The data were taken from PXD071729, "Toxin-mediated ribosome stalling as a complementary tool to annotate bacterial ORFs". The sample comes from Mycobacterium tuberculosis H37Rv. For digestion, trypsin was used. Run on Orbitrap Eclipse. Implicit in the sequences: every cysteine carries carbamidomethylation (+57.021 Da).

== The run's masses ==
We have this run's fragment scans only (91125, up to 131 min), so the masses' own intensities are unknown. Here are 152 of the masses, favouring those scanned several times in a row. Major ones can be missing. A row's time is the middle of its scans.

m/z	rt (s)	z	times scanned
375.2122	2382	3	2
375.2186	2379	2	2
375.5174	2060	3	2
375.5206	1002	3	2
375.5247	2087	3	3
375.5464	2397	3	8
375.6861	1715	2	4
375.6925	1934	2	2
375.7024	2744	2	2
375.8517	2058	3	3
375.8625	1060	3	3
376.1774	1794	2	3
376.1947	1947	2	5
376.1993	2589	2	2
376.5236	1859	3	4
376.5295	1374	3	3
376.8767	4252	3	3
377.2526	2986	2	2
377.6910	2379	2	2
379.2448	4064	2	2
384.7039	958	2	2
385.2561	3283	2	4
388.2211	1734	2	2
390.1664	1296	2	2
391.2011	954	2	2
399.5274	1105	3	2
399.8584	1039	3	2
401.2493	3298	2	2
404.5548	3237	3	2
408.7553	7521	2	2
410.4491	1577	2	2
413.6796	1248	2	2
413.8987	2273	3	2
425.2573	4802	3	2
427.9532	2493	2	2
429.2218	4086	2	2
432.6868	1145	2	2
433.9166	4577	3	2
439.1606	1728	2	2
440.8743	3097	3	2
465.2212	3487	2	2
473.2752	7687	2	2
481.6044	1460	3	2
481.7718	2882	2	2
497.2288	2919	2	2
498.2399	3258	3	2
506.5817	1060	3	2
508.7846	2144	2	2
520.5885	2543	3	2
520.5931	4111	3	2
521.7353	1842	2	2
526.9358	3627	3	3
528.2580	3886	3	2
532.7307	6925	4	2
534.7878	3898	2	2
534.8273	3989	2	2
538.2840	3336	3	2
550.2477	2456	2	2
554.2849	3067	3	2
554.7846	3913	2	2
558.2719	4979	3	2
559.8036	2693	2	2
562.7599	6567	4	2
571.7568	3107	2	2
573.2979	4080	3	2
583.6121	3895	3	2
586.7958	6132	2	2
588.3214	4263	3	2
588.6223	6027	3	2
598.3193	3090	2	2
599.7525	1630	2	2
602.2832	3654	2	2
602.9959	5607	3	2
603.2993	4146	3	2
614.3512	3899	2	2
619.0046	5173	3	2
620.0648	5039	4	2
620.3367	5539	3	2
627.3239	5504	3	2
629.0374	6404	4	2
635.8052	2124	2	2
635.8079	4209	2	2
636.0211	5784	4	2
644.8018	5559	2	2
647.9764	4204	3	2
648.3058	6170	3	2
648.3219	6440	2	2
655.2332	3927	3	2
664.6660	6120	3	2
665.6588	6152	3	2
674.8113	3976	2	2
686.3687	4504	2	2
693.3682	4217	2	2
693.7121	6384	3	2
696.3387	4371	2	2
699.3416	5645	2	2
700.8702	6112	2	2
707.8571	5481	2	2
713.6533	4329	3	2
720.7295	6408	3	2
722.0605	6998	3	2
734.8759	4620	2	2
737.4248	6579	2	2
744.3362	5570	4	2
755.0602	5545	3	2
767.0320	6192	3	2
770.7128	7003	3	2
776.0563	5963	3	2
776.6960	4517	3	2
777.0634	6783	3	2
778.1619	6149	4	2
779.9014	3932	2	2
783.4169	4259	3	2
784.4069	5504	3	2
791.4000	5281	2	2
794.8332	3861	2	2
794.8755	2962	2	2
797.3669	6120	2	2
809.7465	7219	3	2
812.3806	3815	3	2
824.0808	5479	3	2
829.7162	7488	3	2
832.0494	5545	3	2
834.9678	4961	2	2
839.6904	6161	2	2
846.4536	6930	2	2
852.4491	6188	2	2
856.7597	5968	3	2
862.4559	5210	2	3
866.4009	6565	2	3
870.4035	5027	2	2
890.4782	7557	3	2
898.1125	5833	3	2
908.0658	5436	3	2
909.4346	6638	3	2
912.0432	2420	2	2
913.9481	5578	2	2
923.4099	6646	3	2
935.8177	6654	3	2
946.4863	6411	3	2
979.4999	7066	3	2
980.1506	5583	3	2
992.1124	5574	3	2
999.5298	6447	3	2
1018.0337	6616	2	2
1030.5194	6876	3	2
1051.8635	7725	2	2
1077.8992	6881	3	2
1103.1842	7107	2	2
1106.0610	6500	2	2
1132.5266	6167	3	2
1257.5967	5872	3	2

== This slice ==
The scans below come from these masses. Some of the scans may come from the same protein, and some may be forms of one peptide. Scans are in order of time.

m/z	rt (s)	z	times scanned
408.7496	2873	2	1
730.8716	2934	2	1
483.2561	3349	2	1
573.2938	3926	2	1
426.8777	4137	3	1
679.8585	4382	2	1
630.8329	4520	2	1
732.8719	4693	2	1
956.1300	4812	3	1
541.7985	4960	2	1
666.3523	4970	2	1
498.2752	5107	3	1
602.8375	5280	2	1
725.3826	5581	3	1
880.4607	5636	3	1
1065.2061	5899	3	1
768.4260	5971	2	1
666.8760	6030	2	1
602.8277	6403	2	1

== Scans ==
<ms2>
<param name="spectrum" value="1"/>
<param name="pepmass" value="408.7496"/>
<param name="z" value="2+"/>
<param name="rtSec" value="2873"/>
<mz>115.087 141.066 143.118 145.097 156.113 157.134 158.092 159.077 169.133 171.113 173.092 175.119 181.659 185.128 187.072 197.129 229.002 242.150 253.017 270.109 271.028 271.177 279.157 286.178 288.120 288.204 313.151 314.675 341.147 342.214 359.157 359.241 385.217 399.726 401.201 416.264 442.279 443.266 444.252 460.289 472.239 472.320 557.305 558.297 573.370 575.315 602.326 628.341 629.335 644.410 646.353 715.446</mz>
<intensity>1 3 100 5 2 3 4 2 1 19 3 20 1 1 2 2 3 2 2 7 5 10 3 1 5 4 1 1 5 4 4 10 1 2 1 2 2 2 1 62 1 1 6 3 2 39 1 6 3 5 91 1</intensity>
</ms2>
Possible identities:
* TAATLLAR (confidence 80%)
* TAATLALR (confidence 10%)
The peaks leave doubt about the order of one residue pair.
From: 5'-3' exonuclease (Rv2090, P9WNU3) (or a close relative), if the peptide is right
Peak labels (top candidate):
145.097  a2
158.092  y1-NH3
173.092  b2
175.119  y1
342.214  y3-NH3
359.241  y3
472.320  y4
573.370  y5
644.410  y6
715.446  y7

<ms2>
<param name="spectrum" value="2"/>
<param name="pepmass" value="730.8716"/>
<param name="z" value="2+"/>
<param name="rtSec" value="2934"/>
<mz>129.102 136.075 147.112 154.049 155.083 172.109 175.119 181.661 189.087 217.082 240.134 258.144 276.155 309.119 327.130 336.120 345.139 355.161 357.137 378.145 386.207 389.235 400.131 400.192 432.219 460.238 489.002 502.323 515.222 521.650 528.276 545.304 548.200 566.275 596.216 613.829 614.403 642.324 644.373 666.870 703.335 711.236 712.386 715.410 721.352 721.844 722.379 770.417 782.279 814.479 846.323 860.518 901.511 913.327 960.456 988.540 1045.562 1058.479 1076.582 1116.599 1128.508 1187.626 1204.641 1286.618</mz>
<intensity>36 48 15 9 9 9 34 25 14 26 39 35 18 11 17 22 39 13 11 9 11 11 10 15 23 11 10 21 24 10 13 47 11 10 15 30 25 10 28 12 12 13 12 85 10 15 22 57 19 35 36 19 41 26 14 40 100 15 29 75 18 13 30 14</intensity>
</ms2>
Possible identities:
* SEQAGSSVAVIQER (confidence 99%)
From: Uncharacterized protein Rv0025 (Rv0025, P9WMA1)
Peak labels:
175.119  y1
189.087  a2
217.082  b2
327.130  b3-H2O
345.139  b3
432.219  y3
528.276  y4-NH3
545.304  y4
613.829  y12-H2O²⁺
644.373  y5
715.410  y6
814.479  y7
901.511  y8
988.540  y9
1045.562  y10
1116.599  y11
1286.618  b13
Probable co-eluting peptide: EKQDTTSAVLLEK (2+, m/z 731.39): y1 147.112, b2 258.144, y2 276.155, y4 502.323, b9 960.456, y10 1076.582, y11 1204.641

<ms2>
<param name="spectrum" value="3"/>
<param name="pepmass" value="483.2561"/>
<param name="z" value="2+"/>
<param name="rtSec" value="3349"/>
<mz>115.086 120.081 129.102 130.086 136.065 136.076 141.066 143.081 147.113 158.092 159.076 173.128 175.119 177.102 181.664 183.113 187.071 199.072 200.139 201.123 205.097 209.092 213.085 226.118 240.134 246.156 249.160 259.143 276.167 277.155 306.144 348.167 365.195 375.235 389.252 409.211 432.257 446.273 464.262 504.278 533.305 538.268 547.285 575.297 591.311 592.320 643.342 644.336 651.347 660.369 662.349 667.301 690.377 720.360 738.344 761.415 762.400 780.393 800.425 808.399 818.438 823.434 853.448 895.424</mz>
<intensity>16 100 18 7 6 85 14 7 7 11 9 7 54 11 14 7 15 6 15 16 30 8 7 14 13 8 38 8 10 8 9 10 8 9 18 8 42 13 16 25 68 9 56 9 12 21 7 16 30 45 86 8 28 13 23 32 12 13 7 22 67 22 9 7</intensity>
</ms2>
Possible identities:
* FGVESSIAR (confidence 99%)
From: 5'-3' exonuclease (Rv2090, P9WNU3) (or a close relative)
Peak labels:
120.081  Imm-F
158.092  y1-NH3
175.119  y1
177.102  a2
205.097  b2
246.156  y2
446.273  y4
533.305  y5
644.336  y6-H2O
662.349  y6
720.360  b7
761.415  y7
800.425  y8-H2O
818.438  y8
Probable co-eluting peptide: ADEFDITR (2+, m/z 483.73): b2 187.071, y2 276.167, y3 389.252, y4 504.278, y5 651.347, y6 780.393

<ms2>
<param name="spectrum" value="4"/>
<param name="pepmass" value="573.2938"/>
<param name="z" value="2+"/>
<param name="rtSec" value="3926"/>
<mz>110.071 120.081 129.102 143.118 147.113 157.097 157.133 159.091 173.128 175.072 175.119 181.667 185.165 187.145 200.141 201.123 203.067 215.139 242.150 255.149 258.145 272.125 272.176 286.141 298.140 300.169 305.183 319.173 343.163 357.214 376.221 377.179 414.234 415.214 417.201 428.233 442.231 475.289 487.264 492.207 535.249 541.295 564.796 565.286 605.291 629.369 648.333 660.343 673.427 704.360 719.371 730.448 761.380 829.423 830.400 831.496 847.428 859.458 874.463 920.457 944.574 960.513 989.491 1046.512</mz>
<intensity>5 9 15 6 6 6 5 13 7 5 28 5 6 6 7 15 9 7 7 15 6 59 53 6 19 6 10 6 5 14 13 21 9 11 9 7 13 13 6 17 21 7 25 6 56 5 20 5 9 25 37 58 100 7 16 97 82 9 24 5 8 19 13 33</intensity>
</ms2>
Possible identities:
* VGDLGVLDSDR (confidence 99%)
From: Sensor histidine kinase PdtaS (pdtaS, P9WGL5)
Peak labels:
129.102  a2
157.097  b2
175.119  y1
272.125  b3
286.141  int. GDL
343.163  int. GDLG
377.179  y3
414.234  a5
442.231  b5
492.207  y4
541.295  b6
605.291  y5
704.360  y6
761.380  y7
874.463  y8
989.491  y9
1046.512  y10
Probable co-eluting peptide: WIQALSEGSR (2+, m/z 573.80): b2 300.169, y3 319.173, b3 428.233, y5 535.249, y6 648.333, y7 719.371, y8 847.428, y9 960.513

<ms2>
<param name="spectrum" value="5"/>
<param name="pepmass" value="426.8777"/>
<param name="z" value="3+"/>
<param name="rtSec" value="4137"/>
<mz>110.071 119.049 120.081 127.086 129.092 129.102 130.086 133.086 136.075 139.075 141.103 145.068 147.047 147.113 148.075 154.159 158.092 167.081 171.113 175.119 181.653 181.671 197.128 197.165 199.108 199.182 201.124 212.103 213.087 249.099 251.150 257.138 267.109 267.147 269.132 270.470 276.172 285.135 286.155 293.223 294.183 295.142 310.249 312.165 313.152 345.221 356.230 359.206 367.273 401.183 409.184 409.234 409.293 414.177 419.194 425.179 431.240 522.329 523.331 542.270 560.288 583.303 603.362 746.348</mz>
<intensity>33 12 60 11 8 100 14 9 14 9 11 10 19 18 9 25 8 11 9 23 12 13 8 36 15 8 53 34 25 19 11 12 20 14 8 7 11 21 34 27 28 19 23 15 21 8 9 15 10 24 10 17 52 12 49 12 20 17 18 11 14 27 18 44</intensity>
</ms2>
Possible identities: no peptide assigned

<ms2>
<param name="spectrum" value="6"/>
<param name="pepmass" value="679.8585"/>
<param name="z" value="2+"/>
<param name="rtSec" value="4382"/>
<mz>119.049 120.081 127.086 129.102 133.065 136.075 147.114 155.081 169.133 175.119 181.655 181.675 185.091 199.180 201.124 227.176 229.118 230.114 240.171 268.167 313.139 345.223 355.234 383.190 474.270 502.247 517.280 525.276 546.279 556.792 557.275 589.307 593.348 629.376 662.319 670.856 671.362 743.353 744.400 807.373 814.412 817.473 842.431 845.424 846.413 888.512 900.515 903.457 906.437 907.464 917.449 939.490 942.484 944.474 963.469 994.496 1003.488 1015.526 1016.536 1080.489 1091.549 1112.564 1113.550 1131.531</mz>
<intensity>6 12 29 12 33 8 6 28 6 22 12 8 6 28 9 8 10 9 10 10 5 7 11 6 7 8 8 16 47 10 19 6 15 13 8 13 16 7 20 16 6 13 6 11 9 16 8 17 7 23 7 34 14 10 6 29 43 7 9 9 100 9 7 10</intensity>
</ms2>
Possible identities: unknown
Part of the spectrum fits: LIQPVAM[+15.9949]DEGLR (2+, m/z 679.36): y1 175.119, b2 227.176, y3 345.223, b3 355.234, y4 474.270, y8 906.437, y9 1003.488

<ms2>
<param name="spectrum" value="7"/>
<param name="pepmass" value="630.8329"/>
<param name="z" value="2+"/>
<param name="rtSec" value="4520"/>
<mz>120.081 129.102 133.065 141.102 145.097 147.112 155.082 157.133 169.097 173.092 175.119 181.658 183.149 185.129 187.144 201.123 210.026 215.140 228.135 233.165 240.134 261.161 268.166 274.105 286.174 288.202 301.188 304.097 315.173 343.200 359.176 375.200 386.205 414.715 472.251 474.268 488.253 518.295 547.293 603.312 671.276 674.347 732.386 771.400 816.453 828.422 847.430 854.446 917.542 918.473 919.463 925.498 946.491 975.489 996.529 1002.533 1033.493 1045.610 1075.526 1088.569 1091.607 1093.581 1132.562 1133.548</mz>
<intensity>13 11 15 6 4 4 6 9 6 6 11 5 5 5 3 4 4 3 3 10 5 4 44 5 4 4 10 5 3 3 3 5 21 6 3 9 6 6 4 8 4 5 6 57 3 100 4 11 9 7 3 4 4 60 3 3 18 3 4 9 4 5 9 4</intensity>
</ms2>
Possible identities:
* ATLFGPAEVAER (confidence 99%)
From: 5'-3' exonuclease (Rv2090, P9WNU3) (or a close relative)
Peak labels:
120.081  Imm-F
141.102  int. PA-CO
145.097  a2
155.082  b2-H2O
169.097  int. PA
173.092  b2
175.119  y1
187.144  int. TL-CO
215.140  int. TL
233.165  int. LF-CO
261.161  int. LF
268.166  b3-H2O
286.174  b3
375.200  y3
386.205  y7²⁺
414.715  y8²⁺
472.251  b5-H2O
474.268  y4
488.253  y9²⁺
603.312  y5
674.347  y6
771.400  y7
828.422  y8
975.489  y9
1088.569  y10

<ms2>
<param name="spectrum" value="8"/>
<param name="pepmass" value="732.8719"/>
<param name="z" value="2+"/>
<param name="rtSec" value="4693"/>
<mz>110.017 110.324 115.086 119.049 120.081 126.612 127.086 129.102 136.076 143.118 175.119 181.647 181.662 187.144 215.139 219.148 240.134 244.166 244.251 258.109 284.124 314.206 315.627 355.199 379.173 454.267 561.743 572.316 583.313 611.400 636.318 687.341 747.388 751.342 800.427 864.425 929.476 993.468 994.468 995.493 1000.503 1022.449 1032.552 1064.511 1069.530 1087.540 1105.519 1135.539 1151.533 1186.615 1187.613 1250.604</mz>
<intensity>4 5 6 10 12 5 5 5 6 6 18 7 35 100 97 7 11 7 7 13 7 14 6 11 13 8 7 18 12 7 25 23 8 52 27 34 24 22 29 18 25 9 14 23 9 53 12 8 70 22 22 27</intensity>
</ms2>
Possible identities:
* TLVSAELDGSLGM[+15.9949]R (confidence 99%)
From: Sensor histidine kinase PdtaS (pdtaS, P9WGL5)
Peak labels:
175.119  y1
187.144  a2
215.139  b2
314.206  b3
379.173  y3
454.267  b5-H2O
572.316  y6-CH4SO
583.313  b6-H2O
636.318  y6
687.341  y7-CH4SO
751.342  y7
800.427  y8-CH4SO
864.425  y8
993.468  y9
1000.503  y10-CH4SO
1064.511  y10
1087.540  y11-CH4SO
1151.533  y11
1186.615  y12-CH4SO
1187.613  y12-CH4SO M+1
1250.604  y12

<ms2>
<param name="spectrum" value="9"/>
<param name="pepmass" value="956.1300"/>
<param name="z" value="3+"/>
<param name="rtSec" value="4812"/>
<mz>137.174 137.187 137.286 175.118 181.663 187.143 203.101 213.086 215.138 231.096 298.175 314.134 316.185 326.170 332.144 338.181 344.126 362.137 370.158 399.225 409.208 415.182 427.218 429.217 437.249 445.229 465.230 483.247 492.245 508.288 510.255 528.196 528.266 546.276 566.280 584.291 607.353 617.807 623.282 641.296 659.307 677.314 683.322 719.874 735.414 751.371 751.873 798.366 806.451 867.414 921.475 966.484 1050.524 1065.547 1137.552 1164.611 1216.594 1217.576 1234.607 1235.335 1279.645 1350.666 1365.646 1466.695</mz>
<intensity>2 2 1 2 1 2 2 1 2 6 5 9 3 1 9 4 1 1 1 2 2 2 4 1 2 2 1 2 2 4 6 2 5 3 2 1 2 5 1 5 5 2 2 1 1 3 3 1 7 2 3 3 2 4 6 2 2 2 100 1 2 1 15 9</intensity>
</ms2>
Possible identities: no reliable match
Part of the spectrum fits: TETLTMPSEDAQVAVYR (2+, m/z 955.96): y1 175.118, b2 231.096, b3 332.144, y2 338.181, y3 437.249, b4 445.229, y4 508.288, b5 546.276, y5 607.353, b6 677.314, y6 735.414, y7 806.451, y8 921.475, y9 1050.524, y10 1137.552, y11 1234.607, y12 1365.646, y13 1466.695

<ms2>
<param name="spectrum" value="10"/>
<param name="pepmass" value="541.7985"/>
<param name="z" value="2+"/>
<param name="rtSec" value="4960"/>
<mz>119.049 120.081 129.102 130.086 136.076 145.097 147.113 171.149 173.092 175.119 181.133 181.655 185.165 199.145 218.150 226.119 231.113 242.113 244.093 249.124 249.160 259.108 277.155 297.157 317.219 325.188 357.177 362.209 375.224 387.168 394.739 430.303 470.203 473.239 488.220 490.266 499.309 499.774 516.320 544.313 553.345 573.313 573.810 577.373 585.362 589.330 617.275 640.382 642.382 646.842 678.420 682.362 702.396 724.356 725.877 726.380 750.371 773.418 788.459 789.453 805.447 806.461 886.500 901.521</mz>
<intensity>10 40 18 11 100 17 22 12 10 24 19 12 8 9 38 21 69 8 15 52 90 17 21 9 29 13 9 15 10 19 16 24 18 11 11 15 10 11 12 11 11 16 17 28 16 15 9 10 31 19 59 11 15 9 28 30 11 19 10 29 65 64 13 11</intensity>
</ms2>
Possible identities:
* EFQTFLVAK (confidence 99%)
From: Uncharacterized protein Rv0025 (Rv0025, P9WMA1)
Peak labels:
120.081  Imm-F
129.102  y1-H2O
130.086  y1-NH3
147.113  y1
218.150  y2
249.124  a2
259.108  b2-H2O
317.219  y3
362.209  int. TFL
387.168  b3-H2O
394.739  y7-H2O²⁺
430.303  y4
488.220  b4-H2O
490.266  int. QTFL
577.373  y5
678.420  y6
789.453  y7-NH3

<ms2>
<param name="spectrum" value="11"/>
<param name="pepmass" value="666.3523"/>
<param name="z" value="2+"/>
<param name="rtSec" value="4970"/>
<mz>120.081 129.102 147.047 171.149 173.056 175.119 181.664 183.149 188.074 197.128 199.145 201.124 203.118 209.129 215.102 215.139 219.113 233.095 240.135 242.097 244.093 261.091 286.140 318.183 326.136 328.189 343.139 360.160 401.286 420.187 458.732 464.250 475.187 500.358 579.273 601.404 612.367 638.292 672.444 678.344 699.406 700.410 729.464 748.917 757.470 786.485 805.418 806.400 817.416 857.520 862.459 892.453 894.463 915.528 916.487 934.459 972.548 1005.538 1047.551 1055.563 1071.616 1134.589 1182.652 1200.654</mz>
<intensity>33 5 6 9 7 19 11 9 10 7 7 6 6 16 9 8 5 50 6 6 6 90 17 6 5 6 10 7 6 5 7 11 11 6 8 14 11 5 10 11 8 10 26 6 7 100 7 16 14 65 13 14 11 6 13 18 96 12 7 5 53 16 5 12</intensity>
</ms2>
Possible identities:
* MEVDAGGATVLLR (confidence 99%)
From: Sensor histidine kinase PdtaS (pdtaS, P9WGL5)
Peak labels:
175.119  y1
201.124  int. TV
215.102  int. VD
233.095  a2
244.093  int. DAG
261.091  b2
286.140  int. VDA
360.160  b3
401.286  y3
475.187  b4
500.358  y4
601.404  y5
672.444  y6
729.464  y7
786.485  y8
857.520  y9
972.548  y10
1071.616  y11
1182.652  y12-H2O
1200.654  y12

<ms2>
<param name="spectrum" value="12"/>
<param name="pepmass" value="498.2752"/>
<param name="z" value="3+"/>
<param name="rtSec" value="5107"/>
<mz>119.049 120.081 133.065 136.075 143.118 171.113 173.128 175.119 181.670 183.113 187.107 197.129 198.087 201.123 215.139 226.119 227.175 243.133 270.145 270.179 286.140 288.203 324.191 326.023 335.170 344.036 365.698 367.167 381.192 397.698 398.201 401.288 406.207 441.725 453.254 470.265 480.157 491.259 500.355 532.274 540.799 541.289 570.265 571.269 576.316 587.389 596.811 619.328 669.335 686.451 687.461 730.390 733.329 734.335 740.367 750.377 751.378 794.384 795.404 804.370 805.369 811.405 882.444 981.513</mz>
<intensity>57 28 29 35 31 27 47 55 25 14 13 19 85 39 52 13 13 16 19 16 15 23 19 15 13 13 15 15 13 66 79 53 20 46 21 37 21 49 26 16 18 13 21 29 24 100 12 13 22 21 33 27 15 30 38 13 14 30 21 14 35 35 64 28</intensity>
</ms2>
Possible identities:
* EIVAVVAAAHELDR (confidence 99%)
From: Uncharacterized protein Rv0025 (Rv0025, P9WMA1)
Peak labels:
175.119  y1
215.139  a2
243.133  b2
270.179  int. VAV
324.191  b3-H2O
335.170  y5²⁺
397.698  y7-NH3²⁺
406.207  y7²⁺
441.725  y8²⁺
491.259  y9²⁺
532.274  y4
540.799  y10²⁺
576.316  y11²⁺
669.335  y5
740.367  y6
794.384  y7-NH3
811.405  y7
882.444  y8
981.513  y9

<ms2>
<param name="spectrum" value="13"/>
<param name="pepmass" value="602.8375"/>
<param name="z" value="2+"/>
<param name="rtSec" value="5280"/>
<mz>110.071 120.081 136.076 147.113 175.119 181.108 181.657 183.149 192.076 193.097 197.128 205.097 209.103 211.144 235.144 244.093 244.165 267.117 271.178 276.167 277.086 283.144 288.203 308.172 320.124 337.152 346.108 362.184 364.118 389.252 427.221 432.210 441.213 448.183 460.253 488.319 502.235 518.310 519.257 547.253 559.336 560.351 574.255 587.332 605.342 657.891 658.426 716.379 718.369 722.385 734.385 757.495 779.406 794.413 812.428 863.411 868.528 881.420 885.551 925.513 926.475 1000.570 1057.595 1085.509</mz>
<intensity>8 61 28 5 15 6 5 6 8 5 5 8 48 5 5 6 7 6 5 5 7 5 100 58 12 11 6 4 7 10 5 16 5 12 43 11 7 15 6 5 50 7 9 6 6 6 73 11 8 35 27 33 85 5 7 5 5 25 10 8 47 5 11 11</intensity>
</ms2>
Possible identities:
* FGDQVVAVLTR (confidence 99%)
From: Sensor histidine kinase PdtaS (pdtaS, P9WGL5)
Peak labels:
120.081  Imm-F
175.119  y1
205.097  b2
271.178  y5-H2O²⁺
276.167  y2
320.124  b3
389.252  y3
448.183  b4
488.319  y4
519.257  a5
547.253  b5
658.426  y6
757.495  y7
868.528  y8-NH3
885.551  y8
1000.570  y9
1057.595  y10
Probable co-eluting peptide: AHVPLSEM[+15.9949]FGYVGDLR (3+, m/z 602.97): b2 209.103, y2 288.203, b3 308.172, y4 460.253, b5 518.310, b6 605.342, y6 722.385, b7 734.385, y7 779.406, b8 881.420, y8 926.475, b10 1085.509

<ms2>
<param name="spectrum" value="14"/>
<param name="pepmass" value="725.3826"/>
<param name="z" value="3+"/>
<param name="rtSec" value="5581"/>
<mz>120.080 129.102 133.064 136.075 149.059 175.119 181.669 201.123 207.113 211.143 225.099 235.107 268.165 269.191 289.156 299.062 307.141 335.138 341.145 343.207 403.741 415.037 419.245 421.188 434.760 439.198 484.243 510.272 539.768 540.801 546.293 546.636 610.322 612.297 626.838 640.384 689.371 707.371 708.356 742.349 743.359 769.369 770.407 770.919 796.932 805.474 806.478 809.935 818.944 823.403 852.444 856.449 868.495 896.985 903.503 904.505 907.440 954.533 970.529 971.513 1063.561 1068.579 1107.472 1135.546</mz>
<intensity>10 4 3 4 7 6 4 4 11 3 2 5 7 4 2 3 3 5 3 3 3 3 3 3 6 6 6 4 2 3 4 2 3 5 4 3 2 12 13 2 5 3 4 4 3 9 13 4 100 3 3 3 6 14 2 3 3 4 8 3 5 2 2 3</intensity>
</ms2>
Possible identities:
* SFFGVPSSITAPDGRPVNAVR (confidence 90%)
From: 5'-3' exonuclease (Rv2090, P9WNU3) (or a close relative)
Peak labels:
120.080  Imm-F
175.119  y1
201.123  int. SI
207.113  a2
235.107  b2
341.145  int. APDG
421.188  b4-H2O
434.760  y8²⁺
439.198  b4
540.801  y10²⁺
626.838  y12²⁺
770.407  y15²⁺
809.935  y16-H2O²⁺
818.944  y16²⁺
868.495  y8
896.985  y18²⁺
970.529  y19²⁺
1063.561  y10-NH3

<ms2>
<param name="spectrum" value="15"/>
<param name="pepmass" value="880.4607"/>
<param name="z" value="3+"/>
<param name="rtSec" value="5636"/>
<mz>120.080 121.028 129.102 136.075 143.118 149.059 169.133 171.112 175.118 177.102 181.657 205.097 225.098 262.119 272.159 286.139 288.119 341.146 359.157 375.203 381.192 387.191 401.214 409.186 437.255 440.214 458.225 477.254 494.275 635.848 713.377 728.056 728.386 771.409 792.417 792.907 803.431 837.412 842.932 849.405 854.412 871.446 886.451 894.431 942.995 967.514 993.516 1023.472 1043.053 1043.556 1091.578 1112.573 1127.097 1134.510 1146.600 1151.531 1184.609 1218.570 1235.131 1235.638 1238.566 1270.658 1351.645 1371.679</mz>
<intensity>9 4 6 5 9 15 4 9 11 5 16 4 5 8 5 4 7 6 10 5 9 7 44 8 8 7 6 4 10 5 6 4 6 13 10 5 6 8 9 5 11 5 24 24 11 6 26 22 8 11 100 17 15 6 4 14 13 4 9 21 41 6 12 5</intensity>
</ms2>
Possible identities:
* VATDAPVTLSTPTDRFPLVAADPER (confidence 99%)
From: 5'-3' exonuclease (Rv2090, P9WNU3)
Peak labels:
120.080  Imm-F
143.118  a2
171.112  b2
175.118  y1
272.159  b3
286.139  int. STP
288.119  int. ATD
359.157  int. ATDA
387.191  b4
401.214  y3
440.214  b5-H2O
458.225  b5
635.848  y11²⁺
792.417  y14²⁺
842.932  y15²⁺
886.451  y16²⁺
942.995  y17²⁺
967.514  y9
993.516  y18²⁺
1043.053  y19²⁺
1043.556  y19²⁺ M+1
1091.578  y20²⁺
1127.097  y21²⁺
1184.609  y22²⁺
1235.131  y23²⁺
1235.638  y23²⁺ M+1
1270.658  y24²⁺
Probable co-eluting peptide: GFGFLSQEGGEDVYVR (2+, m/z 880.42): b2 205.097, b3 262.119, b4 409.186, y7 837.412, y8 894.431, y9 1023.472, y10 1151.531, y11 1238.566, y12 1351.645

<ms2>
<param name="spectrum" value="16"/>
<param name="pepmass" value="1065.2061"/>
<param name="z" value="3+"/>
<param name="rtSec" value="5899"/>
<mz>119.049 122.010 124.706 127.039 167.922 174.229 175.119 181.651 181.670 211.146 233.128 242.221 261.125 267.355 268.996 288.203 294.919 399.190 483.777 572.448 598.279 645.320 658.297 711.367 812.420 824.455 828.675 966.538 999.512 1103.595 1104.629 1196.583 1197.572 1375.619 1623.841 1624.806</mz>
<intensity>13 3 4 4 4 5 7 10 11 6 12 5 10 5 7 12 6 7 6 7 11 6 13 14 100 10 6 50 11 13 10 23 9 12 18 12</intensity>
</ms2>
Possible identities: unknown

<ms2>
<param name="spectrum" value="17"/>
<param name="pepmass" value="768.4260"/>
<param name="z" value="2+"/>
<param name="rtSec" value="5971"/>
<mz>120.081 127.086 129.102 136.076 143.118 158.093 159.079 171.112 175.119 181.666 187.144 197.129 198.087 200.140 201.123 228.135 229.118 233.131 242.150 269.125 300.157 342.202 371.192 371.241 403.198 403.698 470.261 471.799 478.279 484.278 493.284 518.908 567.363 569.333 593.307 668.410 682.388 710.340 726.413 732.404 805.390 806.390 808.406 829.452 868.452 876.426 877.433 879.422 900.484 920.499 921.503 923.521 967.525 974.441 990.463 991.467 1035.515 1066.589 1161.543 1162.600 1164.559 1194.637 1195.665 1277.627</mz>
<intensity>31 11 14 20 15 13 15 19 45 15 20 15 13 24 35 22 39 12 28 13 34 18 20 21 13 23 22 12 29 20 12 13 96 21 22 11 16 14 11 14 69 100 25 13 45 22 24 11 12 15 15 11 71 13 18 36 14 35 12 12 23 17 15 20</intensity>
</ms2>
Possible identities:
* DLLQVVADDPVPVR (confidence 99%)
From: 5'-3' exonuclease (Rv2090, P9WNU3) (or a close relative)
Peak labels:
158.093  y1-NH3
175.119  y1
201.123  a2
229.118  b2
342.202  b3
371.241  y3
470.261  b4
567.363  y5
569.333  b5
682.388  y6
868.452  y8
967.525  y9
1066.589  y10
1194.637  y11

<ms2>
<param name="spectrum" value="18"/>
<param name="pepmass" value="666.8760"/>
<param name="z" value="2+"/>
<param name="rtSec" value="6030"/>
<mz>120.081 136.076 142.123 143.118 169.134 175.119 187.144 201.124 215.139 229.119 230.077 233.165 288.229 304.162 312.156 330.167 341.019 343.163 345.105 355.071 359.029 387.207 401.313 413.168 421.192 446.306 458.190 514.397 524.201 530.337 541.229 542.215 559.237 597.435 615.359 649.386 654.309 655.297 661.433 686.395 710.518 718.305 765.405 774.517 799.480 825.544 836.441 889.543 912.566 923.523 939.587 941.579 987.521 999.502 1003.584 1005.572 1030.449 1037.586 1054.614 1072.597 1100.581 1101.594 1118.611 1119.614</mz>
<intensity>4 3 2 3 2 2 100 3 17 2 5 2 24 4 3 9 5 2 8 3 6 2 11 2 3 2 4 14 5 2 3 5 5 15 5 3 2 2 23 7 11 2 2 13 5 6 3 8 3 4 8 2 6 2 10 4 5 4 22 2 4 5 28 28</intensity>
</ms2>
Possible identities:
* FLCLLAGAIQAR (confidence 90%)
From: Catechol O-methyltransferase (Rv0187, O07431)
Peak labels:
120.081  Imm-F
175.119  y1
233.165  a2
421.192  b3
615.359  y6
686.395  y7
799.480  y8
912.566  y9
1072.597  y10

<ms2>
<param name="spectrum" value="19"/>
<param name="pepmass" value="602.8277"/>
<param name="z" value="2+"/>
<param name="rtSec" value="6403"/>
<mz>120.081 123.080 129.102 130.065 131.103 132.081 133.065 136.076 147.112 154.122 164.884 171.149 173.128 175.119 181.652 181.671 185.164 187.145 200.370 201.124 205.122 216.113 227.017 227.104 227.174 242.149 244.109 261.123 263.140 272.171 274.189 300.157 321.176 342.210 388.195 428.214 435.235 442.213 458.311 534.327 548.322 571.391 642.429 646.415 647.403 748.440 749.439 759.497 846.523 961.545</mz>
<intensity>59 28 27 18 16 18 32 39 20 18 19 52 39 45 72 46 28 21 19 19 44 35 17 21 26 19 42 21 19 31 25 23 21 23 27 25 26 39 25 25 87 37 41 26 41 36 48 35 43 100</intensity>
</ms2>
Possible identities:
* GWDGFALALVR (confidence 99%)
From: Catechol O-methyltransferase (Rv0187, O07431)
Peak labels:
120.081  Imm-F
175.119  y1
216.113  a2
244.109  b2
274.189  y2
458.311  y4
571.391  y5
642.429  y6
846.523  y8
961.545  y9
Probable co-eluting peptide: DALQLVSDDVTVLYPR (3+, m/z 601.99): y2 272.171, b3 300.157, b4 428.214, y3 435.235, y4 548.322, y6 748.440

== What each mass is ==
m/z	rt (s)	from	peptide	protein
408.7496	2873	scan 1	TAATLLAR (uncertain)	Rv2090 (or a close relative), if the peptide is right
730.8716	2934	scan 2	SEQAGSSVAVIQER	Rv0025
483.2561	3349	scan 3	FGVESSIAR	Rv2090 (or a close relative)
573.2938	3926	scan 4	VGDLGVLDSDR	pdtaS
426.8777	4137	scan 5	not assigned	-
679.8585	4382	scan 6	not assigned	-
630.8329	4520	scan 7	ATLFGPAEVAER	Rv2090 (or a close relative)
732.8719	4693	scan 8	TLVSAELDGSLGM[+15.9949]R	pdtaS
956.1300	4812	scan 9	not assigned	-
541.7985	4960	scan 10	EFQTFLVAK	Rv0025
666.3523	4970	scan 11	MEVDAGGATVLLR	pdtaS
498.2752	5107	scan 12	EIVAVVAAAHELDR	Rv0025
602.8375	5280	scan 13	FGDQVVAVLTR	pdtaS
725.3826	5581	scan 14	SFFGVPSSITAPDGRPVNAVR	Rv2090 (or a close relative)
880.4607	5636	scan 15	VATDAPVTLSTPTDRFPLVAADPER	Rv2090
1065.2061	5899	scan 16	not assigned	-
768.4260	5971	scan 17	DLLQVVADDPVPVR	Rv2090 (or a close relative)
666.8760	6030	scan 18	FLCLLAGAIQAR	Rv0187
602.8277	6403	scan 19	GWDGFALALVR	Rv0187

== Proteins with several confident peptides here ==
- Scans 2, 10 and 12: 3 peptides of Uncharacterized protein Rv0025 (Rv0025, P9WMA1). These scans cover residues 2-15, 78-86 and 89-102 of its 120 residues.
- Scans 3, 7, 14, 15 and 17: 5 peptides of 5'-3' exonuclease (Rv2090, P9WNU3). These scans cover residues 17-37, 148-161, 172-183, 268-292 and 300-308 of its 318 residues. 4 of the peptides could also come from a close relative. Scan 1 may belong here too.
- Scans 4, 8, 11 and 13: 4 peptides of Sensor histidine kinase PdtaS (pdtaS, P9WGL5). These scans cover residues 118-128, 249-261, 385-395 and 465-478 of its 501 residues.
- Scans 18 and 19: 2 peptides of Catechol O-methyltransferase (Rv0187, O07431). These scans cover residues 51-62 and 210-220 of its 220 residues.